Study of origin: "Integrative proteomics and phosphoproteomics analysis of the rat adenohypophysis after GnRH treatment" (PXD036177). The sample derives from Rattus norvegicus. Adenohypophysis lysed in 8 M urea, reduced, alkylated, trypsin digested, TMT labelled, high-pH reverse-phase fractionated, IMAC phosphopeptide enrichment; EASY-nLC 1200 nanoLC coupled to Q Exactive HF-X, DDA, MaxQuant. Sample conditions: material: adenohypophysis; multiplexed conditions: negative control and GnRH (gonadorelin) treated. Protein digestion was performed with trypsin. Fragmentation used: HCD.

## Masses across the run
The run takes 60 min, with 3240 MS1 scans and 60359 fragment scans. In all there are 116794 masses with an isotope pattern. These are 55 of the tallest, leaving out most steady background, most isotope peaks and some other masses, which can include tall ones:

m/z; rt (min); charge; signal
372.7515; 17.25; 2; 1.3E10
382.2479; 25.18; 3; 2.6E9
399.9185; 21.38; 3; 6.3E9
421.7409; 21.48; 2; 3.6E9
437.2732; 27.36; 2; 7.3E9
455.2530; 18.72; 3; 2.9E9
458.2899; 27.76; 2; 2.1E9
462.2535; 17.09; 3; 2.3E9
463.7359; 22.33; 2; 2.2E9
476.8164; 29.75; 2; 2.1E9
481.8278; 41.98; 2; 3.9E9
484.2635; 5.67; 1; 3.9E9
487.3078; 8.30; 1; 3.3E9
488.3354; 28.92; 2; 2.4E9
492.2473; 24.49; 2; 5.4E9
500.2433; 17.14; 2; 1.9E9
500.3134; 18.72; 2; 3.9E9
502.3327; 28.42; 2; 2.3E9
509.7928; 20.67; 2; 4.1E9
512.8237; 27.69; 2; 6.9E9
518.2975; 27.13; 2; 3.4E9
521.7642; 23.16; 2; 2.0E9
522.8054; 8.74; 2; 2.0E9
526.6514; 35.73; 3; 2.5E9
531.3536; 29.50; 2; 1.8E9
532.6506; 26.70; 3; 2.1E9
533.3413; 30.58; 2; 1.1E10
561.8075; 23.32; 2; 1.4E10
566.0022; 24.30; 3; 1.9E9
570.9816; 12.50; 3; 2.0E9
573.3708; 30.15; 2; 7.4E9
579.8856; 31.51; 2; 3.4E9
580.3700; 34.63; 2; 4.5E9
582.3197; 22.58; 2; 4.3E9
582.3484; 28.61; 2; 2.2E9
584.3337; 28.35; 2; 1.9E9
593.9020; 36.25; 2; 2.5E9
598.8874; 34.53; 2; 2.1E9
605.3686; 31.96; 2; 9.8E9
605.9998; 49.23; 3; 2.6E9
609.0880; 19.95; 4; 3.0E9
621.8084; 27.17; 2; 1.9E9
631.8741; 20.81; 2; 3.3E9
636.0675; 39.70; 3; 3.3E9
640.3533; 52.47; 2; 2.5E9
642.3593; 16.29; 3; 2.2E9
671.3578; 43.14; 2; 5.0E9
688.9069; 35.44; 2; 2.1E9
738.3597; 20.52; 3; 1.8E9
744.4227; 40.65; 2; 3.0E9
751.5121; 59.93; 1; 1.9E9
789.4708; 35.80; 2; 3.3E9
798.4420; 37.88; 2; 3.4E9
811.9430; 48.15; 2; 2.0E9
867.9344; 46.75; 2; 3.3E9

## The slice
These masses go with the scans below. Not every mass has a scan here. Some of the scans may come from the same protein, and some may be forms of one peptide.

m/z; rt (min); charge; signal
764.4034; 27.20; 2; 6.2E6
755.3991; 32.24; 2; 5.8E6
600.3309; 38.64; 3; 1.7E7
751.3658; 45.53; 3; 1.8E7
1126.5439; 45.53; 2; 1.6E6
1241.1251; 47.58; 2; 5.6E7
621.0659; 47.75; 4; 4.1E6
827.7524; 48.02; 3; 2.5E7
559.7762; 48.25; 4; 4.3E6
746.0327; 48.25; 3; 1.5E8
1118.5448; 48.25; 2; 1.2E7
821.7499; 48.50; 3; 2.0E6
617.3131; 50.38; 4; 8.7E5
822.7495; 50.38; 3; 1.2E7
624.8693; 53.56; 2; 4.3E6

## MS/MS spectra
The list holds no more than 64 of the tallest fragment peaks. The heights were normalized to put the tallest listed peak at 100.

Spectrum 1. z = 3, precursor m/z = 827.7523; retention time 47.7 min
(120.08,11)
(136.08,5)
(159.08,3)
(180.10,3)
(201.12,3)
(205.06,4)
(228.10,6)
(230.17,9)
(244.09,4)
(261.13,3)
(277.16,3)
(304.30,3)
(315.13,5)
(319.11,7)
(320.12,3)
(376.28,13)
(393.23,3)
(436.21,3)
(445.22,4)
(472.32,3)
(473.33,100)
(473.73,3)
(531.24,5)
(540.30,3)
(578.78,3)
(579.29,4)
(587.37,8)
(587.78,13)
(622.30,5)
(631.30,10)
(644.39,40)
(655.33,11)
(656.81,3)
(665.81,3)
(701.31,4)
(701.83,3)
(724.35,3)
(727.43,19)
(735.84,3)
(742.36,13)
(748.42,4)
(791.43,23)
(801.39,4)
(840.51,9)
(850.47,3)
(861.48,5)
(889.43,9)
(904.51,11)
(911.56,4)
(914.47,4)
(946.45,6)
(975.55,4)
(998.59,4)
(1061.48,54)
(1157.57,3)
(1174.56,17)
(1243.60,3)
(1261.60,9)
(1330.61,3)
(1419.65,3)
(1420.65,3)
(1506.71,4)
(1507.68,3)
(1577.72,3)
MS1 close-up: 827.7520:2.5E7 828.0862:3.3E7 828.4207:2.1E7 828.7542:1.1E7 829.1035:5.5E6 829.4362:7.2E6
Labelled peaks:
120.08: imm(F)
136.08: imm(Y)
159.08: internal SA
201.12: internal LS
205.06: internal M[Oxidation]G
230.17: tag ion
261.13: internal IM[Oxidation]
319.11: internal M[Oxidation]GN
320.12: internal FGD
376.28: y1
393.23: b1
473.33: y2
540.30: b2
587.37: y3
644.39: y4
655.33: b3
724.35: b4-H2O
727.43: y5-CH4SO
742.36: b4
791.43: y5
840.51: y6-CH4SO
889.43: b5
904.51: y6
911.56: y7-CH4SO
946.45: b6
975.55: y7
998.59: y8-CH4SO
1061.48: b7
1174.56: b8
1243.60: b9-H2O
1261.60: b9
1330.61: b10-H2O
1419.65: b11
1420.65: b11 isotope
1506.71: b12
1577.72: b13
Rank 1: [TMT6plex]-YFDSFGDLSSASAIM[Oxidation]GNPK[TMT6plex]
Assignment confidence: confident
Alternative assignments: none close
Protein: Hemoglobin subunit beta-1 (Hbb, P02091) (or a close relative)

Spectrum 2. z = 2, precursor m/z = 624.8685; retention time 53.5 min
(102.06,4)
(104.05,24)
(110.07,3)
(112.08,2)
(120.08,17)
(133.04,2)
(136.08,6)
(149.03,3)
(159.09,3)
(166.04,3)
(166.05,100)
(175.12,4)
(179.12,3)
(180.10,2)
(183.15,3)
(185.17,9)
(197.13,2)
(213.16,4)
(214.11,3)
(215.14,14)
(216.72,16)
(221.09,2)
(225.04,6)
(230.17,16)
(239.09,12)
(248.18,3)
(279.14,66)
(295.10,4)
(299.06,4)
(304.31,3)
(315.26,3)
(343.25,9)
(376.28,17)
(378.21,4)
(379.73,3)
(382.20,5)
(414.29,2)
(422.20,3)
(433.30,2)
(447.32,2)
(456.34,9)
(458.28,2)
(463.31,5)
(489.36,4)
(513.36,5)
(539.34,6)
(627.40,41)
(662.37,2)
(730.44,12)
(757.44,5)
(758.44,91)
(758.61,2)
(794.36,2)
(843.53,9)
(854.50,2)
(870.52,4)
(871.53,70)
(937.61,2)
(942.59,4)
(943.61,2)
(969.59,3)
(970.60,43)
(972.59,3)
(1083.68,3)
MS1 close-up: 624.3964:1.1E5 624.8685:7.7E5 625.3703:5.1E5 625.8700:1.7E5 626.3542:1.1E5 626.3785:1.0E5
Labelled peaks:
102.06: y1-CH4SO
104.05: imm(M)
166.05: y1
185.17: internal IV-CO
213.16: internal IV
215.14: y2-CH4SO
230.17: tag ion
279.14: y2
315.26: a1
343.25: b1
378.21: y3
456.34: b2
513.36: b3
627.40: b4
730.44: a5
758.44: b5
843.53: a6
854.50: b6-NH3
871.53: b6
970.60: b7
1083.68: b8
Rank 1: [TMT6plex]-LLGNMIVIM[Oxidation]
Assignment confidence: confident
Alternative assignments: none close
Protein: a variant or close relative of Hemoglobin subunit beta-1 (Hbb, P02091)

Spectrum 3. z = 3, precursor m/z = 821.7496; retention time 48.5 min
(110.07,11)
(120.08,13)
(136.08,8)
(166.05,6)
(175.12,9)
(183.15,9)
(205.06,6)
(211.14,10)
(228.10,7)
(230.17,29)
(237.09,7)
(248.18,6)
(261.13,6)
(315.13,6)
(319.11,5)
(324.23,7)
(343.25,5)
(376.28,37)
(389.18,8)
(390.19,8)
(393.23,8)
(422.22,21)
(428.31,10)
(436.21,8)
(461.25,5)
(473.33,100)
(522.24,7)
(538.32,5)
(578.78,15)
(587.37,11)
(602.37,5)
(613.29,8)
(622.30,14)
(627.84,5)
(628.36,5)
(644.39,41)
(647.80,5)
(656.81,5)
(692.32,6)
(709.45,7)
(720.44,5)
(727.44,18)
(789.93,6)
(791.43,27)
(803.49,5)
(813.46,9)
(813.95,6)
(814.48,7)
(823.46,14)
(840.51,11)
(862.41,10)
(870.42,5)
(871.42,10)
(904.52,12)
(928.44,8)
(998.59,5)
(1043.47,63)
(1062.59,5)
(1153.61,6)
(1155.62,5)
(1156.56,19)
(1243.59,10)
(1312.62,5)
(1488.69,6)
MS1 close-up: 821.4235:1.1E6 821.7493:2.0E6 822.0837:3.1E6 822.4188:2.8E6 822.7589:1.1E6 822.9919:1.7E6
Relative to scan 1, the neutral mass is about 18.01 Da lighter. The peaks in common include that scan's b1, y1, y2, y3, y4, y5 and y6. Moved by the same mass: that scan's b5 to 871.42, b6 to 928.44, b7 to 1043.47, b8 to 1156.56, b9 to 1243.59.
Labelled peaks:
120.08: imm(F)
136.08: imm(Y)
205.06: internal M[Oxidation]G
230.17: tag ion
261.13: internal IM[Oxidation]
319.11: internal M[Oxidation]GN
376.28: y1
389.18: internal AIM[Oxidation]G
393.23: b1
473.33: y2
587.37: y3
644.39: y4
791.43: y5
840.51: y6-CH4SO
871.42: b5
904.52: y6
928.44: b6
998.59: y8-CH4SO
1043.47: b7
1062.59: y8
1156.56: b8
1243.59: b9
1312.62: b10-H2O
1488.69: b12
Rank 1: [TMT6plex]-YFD[Dehydrated]SFGDLSSASAIM[Oxidation]GNPK[TMT6plex]
Assignment confidence: tentative
Alternative assignments: [TMT6plex]-YFDS[Dehydrated]FGDLSSASAIM[Oxidation]GNPK[TMT6plex] (doubtful)
These differ only in where the modification sits.
Protein: Hemoglobin subunit beta-1 (Hbb, P02091) (or a close relative)

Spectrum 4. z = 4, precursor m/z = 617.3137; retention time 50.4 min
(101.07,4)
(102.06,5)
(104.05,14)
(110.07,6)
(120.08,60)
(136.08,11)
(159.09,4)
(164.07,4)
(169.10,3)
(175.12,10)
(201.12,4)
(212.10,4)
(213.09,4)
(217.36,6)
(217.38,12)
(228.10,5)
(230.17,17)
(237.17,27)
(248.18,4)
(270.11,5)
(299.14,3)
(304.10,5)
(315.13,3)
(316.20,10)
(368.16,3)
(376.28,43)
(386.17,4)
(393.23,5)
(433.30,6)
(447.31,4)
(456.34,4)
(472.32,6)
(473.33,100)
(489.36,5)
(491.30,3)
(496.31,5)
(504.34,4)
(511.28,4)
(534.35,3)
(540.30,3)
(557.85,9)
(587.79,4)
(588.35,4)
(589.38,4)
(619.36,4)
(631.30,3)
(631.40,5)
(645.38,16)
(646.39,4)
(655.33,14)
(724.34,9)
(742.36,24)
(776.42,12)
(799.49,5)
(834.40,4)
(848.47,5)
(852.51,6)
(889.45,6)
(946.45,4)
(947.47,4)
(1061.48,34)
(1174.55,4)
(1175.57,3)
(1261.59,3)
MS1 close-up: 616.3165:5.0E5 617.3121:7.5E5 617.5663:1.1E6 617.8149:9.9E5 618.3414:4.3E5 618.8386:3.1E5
Compared with scan 1, the neutral mass is about 15.01 Da lighter. Shared peaks include that scan's b2, b3, b4, b6, b7, b9, y1 and y2. Moved by the same mass: that scan's y5 to 776.42.
Labelled peaks:
104.05: imm(M)
120.08: imm(F)
136.08: imm(Y)
201.12: internal LS
213.09: internal N[Deamidated]P
230.17: tag ion
237.17: y2^2
270.11: internal GN[Deamidated]P
304.10: internal MGN[Deamidated]
376.28: y1
393.23: b1
473.33: y2
540.30: b2
588.35: y3
645.38: y4
655.33: b3
724.34: b4-H2O
742.36: b4
776.42: y5
946.45: b6
1061.48: b7
1261.59: b9
Rank 1: [TMT6plex]-YFDSFGDLSSASAIMGN[Deamidated]PK[TMT6plex]
Assignment confidence: confident
Alternative assignments: none close
Protein: Hemoglobin subunit beta-1 (Hbb, P02091) (or a close relative)

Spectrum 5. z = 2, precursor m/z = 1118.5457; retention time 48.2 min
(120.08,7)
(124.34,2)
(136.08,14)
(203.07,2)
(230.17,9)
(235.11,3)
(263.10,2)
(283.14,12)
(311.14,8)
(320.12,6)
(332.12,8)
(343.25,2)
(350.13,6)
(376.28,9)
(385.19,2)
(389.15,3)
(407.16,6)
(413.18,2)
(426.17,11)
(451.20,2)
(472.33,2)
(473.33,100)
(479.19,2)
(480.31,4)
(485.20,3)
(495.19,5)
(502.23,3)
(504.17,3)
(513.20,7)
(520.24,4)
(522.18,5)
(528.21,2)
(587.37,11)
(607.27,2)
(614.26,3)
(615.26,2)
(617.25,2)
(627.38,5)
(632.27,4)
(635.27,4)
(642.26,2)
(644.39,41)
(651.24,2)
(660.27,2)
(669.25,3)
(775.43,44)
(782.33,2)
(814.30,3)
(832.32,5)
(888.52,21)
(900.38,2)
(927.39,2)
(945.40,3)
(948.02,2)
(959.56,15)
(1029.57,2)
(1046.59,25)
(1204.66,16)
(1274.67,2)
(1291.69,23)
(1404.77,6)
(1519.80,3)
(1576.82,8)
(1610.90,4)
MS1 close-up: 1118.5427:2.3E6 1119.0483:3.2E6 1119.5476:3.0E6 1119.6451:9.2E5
Compared with scan 1, this peptide measures about 245.16 Da lighter. The peaks in common include scan 1's y1, y2, y3 and y4.
Labelled peaks:
120.08: imm(F)
136.08: imm(Y)
203.07: internal DS
230.17: tag ion
235.11: internal SF
263.10: internal FD
283.14: a2
311.14: b2
320.12: internal FGD
332.12: internal FDS-H2O
350.13: internal FDS
376.28: y1
407.16: internal DSFG
426.17: b3
473.33: y2
485.20: a4
495.19: b4-H2O
513.20: b4
587.37: y3
642.26: b5-H2O
644.39: y4
775.43: y5
814.30: b7-H2O
832.32: b7
888.52: y6
927.39: b8-H2O
945.40: b8
959.56: y7
1029.57: y8-NH3
1046.59: y8
1204.66: y10
1274.67: y11-NH3
1291.69: y11
1404.77: y12
1519.80: y13
1576.82: y14
Rank 1: YFDSFGDLSSASAIMGNPK[TMT6plex]
Assignment confidence: confident
Alternative assignments: none close
Protein: Hemoglobin subunit beta-1 (Hbb, P02091) (or a close relative)

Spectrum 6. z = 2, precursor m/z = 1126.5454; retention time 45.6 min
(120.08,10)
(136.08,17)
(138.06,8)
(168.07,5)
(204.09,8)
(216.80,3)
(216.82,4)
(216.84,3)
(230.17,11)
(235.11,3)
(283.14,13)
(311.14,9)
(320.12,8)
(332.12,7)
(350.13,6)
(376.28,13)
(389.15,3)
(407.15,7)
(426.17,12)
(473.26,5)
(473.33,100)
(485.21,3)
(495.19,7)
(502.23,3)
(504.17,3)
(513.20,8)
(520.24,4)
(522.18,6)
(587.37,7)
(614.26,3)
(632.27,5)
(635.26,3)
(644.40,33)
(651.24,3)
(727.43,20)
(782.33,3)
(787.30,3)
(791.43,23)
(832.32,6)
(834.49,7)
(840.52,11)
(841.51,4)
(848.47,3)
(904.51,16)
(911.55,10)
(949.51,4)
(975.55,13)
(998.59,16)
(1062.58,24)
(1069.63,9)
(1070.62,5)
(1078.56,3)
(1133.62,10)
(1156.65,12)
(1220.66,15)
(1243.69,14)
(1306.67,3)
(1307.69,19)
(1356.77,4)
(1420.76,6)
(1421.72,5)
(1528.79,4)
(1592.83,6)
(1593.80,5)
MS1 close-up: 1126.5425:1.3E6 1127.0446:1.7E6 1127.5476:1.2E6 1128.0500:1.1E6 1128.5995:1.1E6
Against scan 1, this peptide measures about 229.16 Da lighter. The peaks in common include scan 1's y1, y2, y3, y4, y5, y6 and y7. Shifted by that mass: that scan's b2 to 311.14, b3 to 426.17, b4 to 513.20, b7 to 832.32.
Labelled peaks:
120.08: imm(F)
136.08: imm(Y)
230.17: tag ion
235.11: internal SF
283.14: a2
311.14: b2
320.12: internal FGD
332.12: internal FDS-H2O
350.13: internal FDS
376.28: y1
407.15: internal DSFG
426.17: b3
473.33: y2
485.21: a4
495.19: b4-H2O
513.20: b4
587.37: y3
644.40: y4
727.43: y5-CH4SO
791.43: y5
832.32: b7
840.52: y6-CH4SO
904.51: y6
911.55: y7-CH4SO
975.55: y7
998.59: y8-CH4SO
1062.58: y8
1069.63: y9-CH4SO
1133.62: y9
1156.65: y10-CH4SO
1220.66: y10
1243.69: y11-CH4SO
1307.69: y11
1356.77: y12-CH4SO
1420.76: y12
1592.83: y14
Rank 1: YFDSFGDLSSASAIM[Oxidation]GNPK[TMT6plex]
Assignment confidence: confident
Alternative assignments: none close
Protein: Hemoglobin subunit beta-1 (Hbb, P02091) (or a close relative)

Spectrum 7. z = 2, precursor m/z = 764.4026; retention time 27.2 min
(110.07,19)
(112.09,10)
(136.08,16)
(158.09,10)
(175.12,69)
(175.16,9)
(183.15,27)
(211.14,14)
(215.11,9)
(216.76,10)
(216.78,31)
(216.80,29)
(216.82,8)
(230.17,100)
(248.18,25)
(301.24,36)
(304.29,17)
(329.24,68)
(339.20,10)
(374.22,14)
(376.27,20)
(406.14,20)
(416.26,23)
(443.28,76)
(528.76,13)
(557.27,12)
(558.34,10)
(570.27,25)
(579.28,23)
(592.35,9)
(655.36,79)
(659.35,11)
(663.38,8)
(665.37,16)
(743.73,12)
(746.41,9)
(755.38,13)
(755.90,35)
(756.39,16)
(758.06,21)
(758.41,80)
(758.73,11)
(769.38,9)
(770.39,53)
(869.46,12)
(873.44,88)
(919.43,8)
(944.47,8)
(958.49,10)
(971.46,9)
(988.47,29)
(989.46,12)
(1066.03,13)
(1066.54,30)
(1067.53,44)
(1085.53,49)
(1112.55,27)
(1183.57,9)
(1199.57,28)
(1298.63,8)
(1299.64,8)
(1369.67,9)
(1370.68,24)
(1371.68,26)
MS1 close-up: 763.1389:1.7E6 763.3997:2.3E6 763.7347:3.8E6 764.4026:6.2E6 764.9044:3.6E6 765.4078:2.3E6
Labelled peaks:
112.09: imm(R-NH3)
158.09: y1-NH3
175.12: y1
215.11: y2-NH3
230.17: tag ion
301.24: a1
329.24: b1
416.26: y4
443.28: b2
655.36: b4
659.35: y7
755.90: precursor-NH3^2
758.41: y8
770.39: b5
869.46: b6
873.44: y9
988.47: y10
1067.53: y11-H2O
1085.53: y11
1112.55: b9
1183.57: b10
1199.57: y12
Rank 1: [TMT6plex]-VNPDDVGGEALGR
Assignment confidence: confident
Alternative assignments: none close
Protein: Hemoglobin subunit beta-1 (Hbb, P02091) (or a close relative)

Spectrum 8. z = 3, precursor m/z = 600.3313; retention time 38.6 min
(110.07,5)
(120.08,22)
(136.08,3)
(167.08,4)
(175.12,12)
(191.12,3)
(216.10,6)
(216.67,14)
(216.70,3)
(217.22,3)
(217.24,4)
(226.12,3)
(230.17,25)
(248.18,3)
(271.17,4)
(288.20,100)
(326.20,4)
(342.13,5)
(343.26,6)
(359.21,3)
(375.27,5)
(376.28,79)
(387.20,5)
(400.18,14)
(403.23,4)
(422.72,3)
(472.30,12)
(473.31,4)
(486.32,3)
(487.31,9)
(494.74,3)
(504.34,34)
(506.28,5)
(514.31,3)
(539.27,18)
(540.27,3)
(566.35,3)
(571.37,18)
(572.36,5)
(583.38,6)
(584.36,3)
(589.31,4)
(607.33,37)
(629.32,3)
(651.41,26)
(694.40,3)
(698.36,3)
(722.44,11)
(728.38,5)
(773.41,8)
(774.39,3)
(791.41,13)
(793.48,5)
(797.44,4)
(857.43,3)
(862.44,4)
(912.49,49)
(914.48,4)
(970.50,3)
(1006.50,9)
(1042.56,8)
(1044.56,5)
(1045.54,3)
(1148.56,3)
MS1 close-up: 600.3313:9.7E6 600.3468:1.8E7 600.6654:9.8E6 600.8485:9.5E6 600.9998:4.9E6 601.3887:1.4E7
Labelled peaks: no ion series assigned
Rank 1: no reliable match

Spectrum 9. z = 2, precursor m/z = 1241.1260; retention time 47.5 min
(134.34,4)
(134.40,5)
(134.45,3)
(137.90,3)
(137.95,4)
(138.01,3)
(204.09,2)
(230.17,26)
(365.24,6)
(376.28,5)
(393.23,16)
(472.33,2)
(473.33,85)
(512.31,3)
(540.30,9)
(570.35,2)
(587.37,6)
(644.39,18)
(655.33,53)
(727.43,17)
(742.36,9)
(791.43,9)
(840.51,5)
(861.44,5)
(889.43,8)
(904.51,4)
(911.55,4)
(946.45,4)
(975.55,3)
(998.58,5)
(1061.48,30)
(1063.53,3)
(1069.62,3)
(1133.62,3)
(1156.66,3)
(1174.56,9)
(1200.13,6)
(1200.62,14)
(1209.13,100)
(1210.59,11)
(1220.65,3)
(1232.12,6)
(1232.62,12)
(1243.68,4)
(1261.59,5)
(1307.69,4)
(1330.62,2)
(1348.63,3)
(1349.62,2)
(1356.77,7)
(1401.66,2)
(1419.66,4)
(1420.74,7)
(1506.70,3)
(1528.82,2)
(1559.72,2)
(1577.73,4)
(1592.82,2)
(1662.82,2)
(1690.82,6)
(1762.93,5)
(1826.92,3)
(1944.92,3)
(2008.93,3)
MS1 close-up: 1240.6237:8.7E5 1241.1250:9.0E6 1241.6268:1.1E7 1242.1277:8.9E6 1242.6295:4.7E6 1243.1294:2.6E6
Same neutral mass as scan 1, at another charge and at about the same time. Shared peaks include scan 1's b13, y1, y2, y3, y4, y5, y6 and y7.
Labelled peaks:
230.17: tag ion
365.24: a1
376.28: y1
393.23: b1
473.33: y2
512.31: a2
540.30: b2
570.35: y3-NH3
587.37: y3
644.39: y4
655.33: b3
727.43: y5-CH4SO
742.36: b4
791.43: y5
840.51: y6-CH4SO
861.44: y15-H2O^2
889.43: b5
904.51: y6
911.55: y7-CH4SO
946.45: b6
975.55: y7
998.58: y8-CH4SO
1061.48: b7
1069.62: y9-CH4SO
1133.62: y9
1156.66: y10-CH4SO
1174.56: b8
1209.13: precursor-CH4SO^2
1220.65: y10
1232.12: precursor-H2O^2
1232.62: precursor-NH3^2
1261.59: b9
1307.69: y11
1330.62: b10-H2O
1348.63: b10
1356.77: y12-CH4SO
1401.66: b11-H2O
1419.66: b11
1506.70: b12
1528.82: y14-CH4SO
1559.72: b13-H2O
1577.73: b13
1592.82: y14
1662.82: a14
1690.82: b14
1762.93: y16-CH4SO
1826.92: y16
1944.92: b17-CH4SO
2008.93: b17
Rank 1: [TMT6plex]-YFDSFGDLSSASAIM[Oxidation]GNPK[TMT6plex]
Assignment confidence: confident
Alternative assignments: none close
Protein: Hemoglobin subunit beta-1 (Hbb, P02091) (or a close relative)

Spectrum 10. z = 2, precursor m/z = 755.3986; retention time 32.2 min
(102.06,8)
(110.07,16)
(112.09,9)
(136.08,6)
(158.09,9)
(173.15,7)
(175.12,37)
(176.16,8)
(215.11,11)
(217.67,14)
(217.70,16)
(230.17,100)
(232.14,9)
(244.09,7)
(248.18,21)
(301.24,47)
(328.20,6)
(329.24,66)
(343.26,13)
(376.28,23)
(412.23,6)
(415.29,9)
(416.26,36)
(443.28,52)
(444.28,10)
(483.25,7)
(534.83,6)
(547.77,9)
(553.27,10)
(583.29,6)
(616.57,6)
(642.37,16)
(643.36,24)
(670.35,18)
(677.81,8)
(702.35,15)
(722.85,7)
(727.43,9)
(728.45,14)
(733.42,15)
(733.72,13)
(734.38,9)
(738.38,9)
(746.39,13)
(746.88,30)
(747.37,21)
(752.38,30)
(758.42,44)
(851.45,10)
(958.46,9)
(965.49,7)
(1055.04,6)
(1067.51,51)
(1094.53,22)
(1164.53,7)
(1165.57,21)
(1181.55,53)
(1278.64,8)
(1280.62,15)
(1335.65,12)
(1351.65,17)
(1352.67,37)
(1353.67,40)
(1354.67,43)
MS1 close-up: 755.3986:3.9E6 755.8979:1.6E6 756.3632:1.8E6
Labelled peaks:
102.06: imm(E)
112.09: imm(R-NH3)
158.09: y1-NH3
175.12: y1
215.11: y2-NH3
230.17: tag ion
232.14: y2
244.09: internal GGE
301.24: a1
328.20: y3-NH3
329.24: b1
415.29: a2
416.26: y4
443.28: b2
746.39: precursor-H2O^2
746.88: precursor-NH3^2
752.38: b5
758.42: y8
851.45: b6
965.49: b8
1067.51: y11
1094.53: b9
1164.53: y12-NH3
1165.57: b10
1181.55: y12
1278.64: b11
Rank 1: [TMT6plex]-VNPD[Dehydrated]DVGGEALGR
Assignment confidence: tentative
Alternative assignments: [TMT6plex]-VNPDD[Dehydrated]VGGEALGR (tentative)
These differ only in where the modification sits.
Protein: Hemoglobin subunit beta-1 (Hbb, P02091) (or a close relative)

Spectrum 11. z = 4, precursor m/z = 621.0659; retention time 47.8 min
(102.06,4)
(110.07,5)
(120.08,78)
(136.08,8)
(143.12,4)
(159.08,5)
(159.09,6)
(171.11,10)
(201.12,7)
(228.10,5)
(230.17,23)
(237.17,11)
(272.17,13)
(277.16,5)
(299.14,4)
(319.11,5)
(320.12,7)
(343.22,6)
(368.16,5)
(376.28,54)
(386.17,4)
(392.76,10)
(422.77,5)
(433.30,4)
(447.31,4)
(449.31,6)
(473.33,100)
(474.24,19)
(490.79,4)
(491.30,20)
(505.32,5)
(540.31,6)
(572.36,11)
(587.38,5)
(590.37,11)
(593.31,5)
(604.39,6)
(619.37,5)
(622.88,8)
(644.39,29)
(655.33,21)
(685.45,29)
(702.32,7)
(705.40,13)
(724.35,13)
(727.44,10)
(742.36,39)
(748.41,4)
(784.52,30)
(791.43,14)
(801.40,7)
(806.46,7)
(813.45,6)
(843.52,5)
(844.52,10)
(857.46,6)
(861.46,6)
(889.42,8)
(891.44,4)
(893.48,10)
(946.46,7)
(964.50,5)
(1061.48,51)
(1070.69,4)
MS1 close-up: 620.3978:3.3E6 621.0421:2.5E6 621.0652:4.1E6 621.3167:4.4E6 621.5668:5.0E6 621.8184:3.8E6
The same neutral mass as scan 1, at another charge and at about the same time. Shared peaks include that scan's b5, b6, b7, y1, y2, y3, y4 and y5.
Labelled peaks:
120.08: imm(F)
136.08: imm(Y)
159.08: internal SA
201.12: internal LS
230.17: tag ion
237.17: y2^2
319.11: internal M[Oxidation]GN
320.12: internal FGD
376.28: y1
473.33: y2
540.31: b2
587.38: y3
644.39: y4
655.33: b3
724.35: b4-H2O
727.44: y5-CH4SO
742.36: b4
791.43: y5
889.42: b5
946.46: b6
1061.48: b7
Rank 1: [TMT6plex]-YFDSFGDLSSASAIM[Oxidation]GNPK[TMT6plex]
Assignment confidence: confident
Alternative assignments: none close
Protein: Hemoglobin subunit beta-1 (Hbb, P02091) (or a close relative)

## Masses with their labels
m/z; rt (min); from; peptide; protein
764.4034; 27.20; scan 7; [TMT6plex]-VNPDDVGGEALGR; Hbb (or a close relative)
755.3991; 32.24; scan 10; [TMT6plex]-VNPD[Dehydrated]DVGGEALGR (site uncertain); Hbb (or a close relative)
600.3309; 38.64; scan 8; not assigned; -
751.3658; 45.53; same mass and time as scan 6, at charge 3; YFDSFGDLSSASAIM[Oxidation]GNPK[TMT6plex]; Hbb (or a close relative)
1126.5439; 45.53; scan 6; YFDSFGDLSSASAIM[Oxidation]GNPK[TMT6plex]; Hbb (or a close relative)
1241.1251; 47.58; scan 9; [TMT6plex]-YFDSFGDLSSASAIM[Oxidation]GNPK[TMT6plex]; Hbb (or a close relative)
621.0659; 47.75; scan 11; [TMT6plex]-YFDSFGDLSSASAIM[Oxidation]GNPK[TMT6plex]; Hbb (or a close relative)
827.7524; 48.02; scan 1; [TMT6plex]-YFDSFGDLSSASAIM[Oxidation]GNPK[TMT6plex]; Hbb (or a close relative)
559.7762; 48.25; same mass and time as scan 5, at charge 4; YFDSFGDLSSASAIMGNPK[TMT6plex]; Hbb (or a close relative)
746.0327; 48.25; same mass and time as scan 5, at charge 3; YFDSFGDLSSASAIMGNPK[TMT6plex]; Hbb (or a close relative)
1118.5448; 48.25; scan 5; YFDSFGDLSSASAIMGNPK[TMT6plex]; Hbb (or a close relative)
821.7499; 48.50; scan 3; [TMT6plex]-YFD[Dehydrated]SFGDLSSASAIM[Oxidation]GNPK[TMT6plex] (site uncertain); Hbb (or a close relative)
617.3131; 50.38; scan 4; [TMT6plex]-YFDSFGDLSSASAIMGN[Deamidated]PK[TMT6plex]; Hbb (or a close relative)
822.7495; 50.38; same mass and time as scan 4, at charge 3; [TMT6plex]-YFDSFGDLSSASAIMGN[Deamidated]PK[TMT6plex]; Hbb (or a close relative)
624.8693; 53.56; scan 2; [TMT6plex]-LLGNMIVIM[Oxidation]; a variant or close relative of Hbb

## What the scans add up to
- Scans 1, 2, 3, 4, 5, 6, 7, 9, 10 and 11: 3 peptides of Hemoglobin subunit beta-1 (Hbb, P02091) or of its close relatives.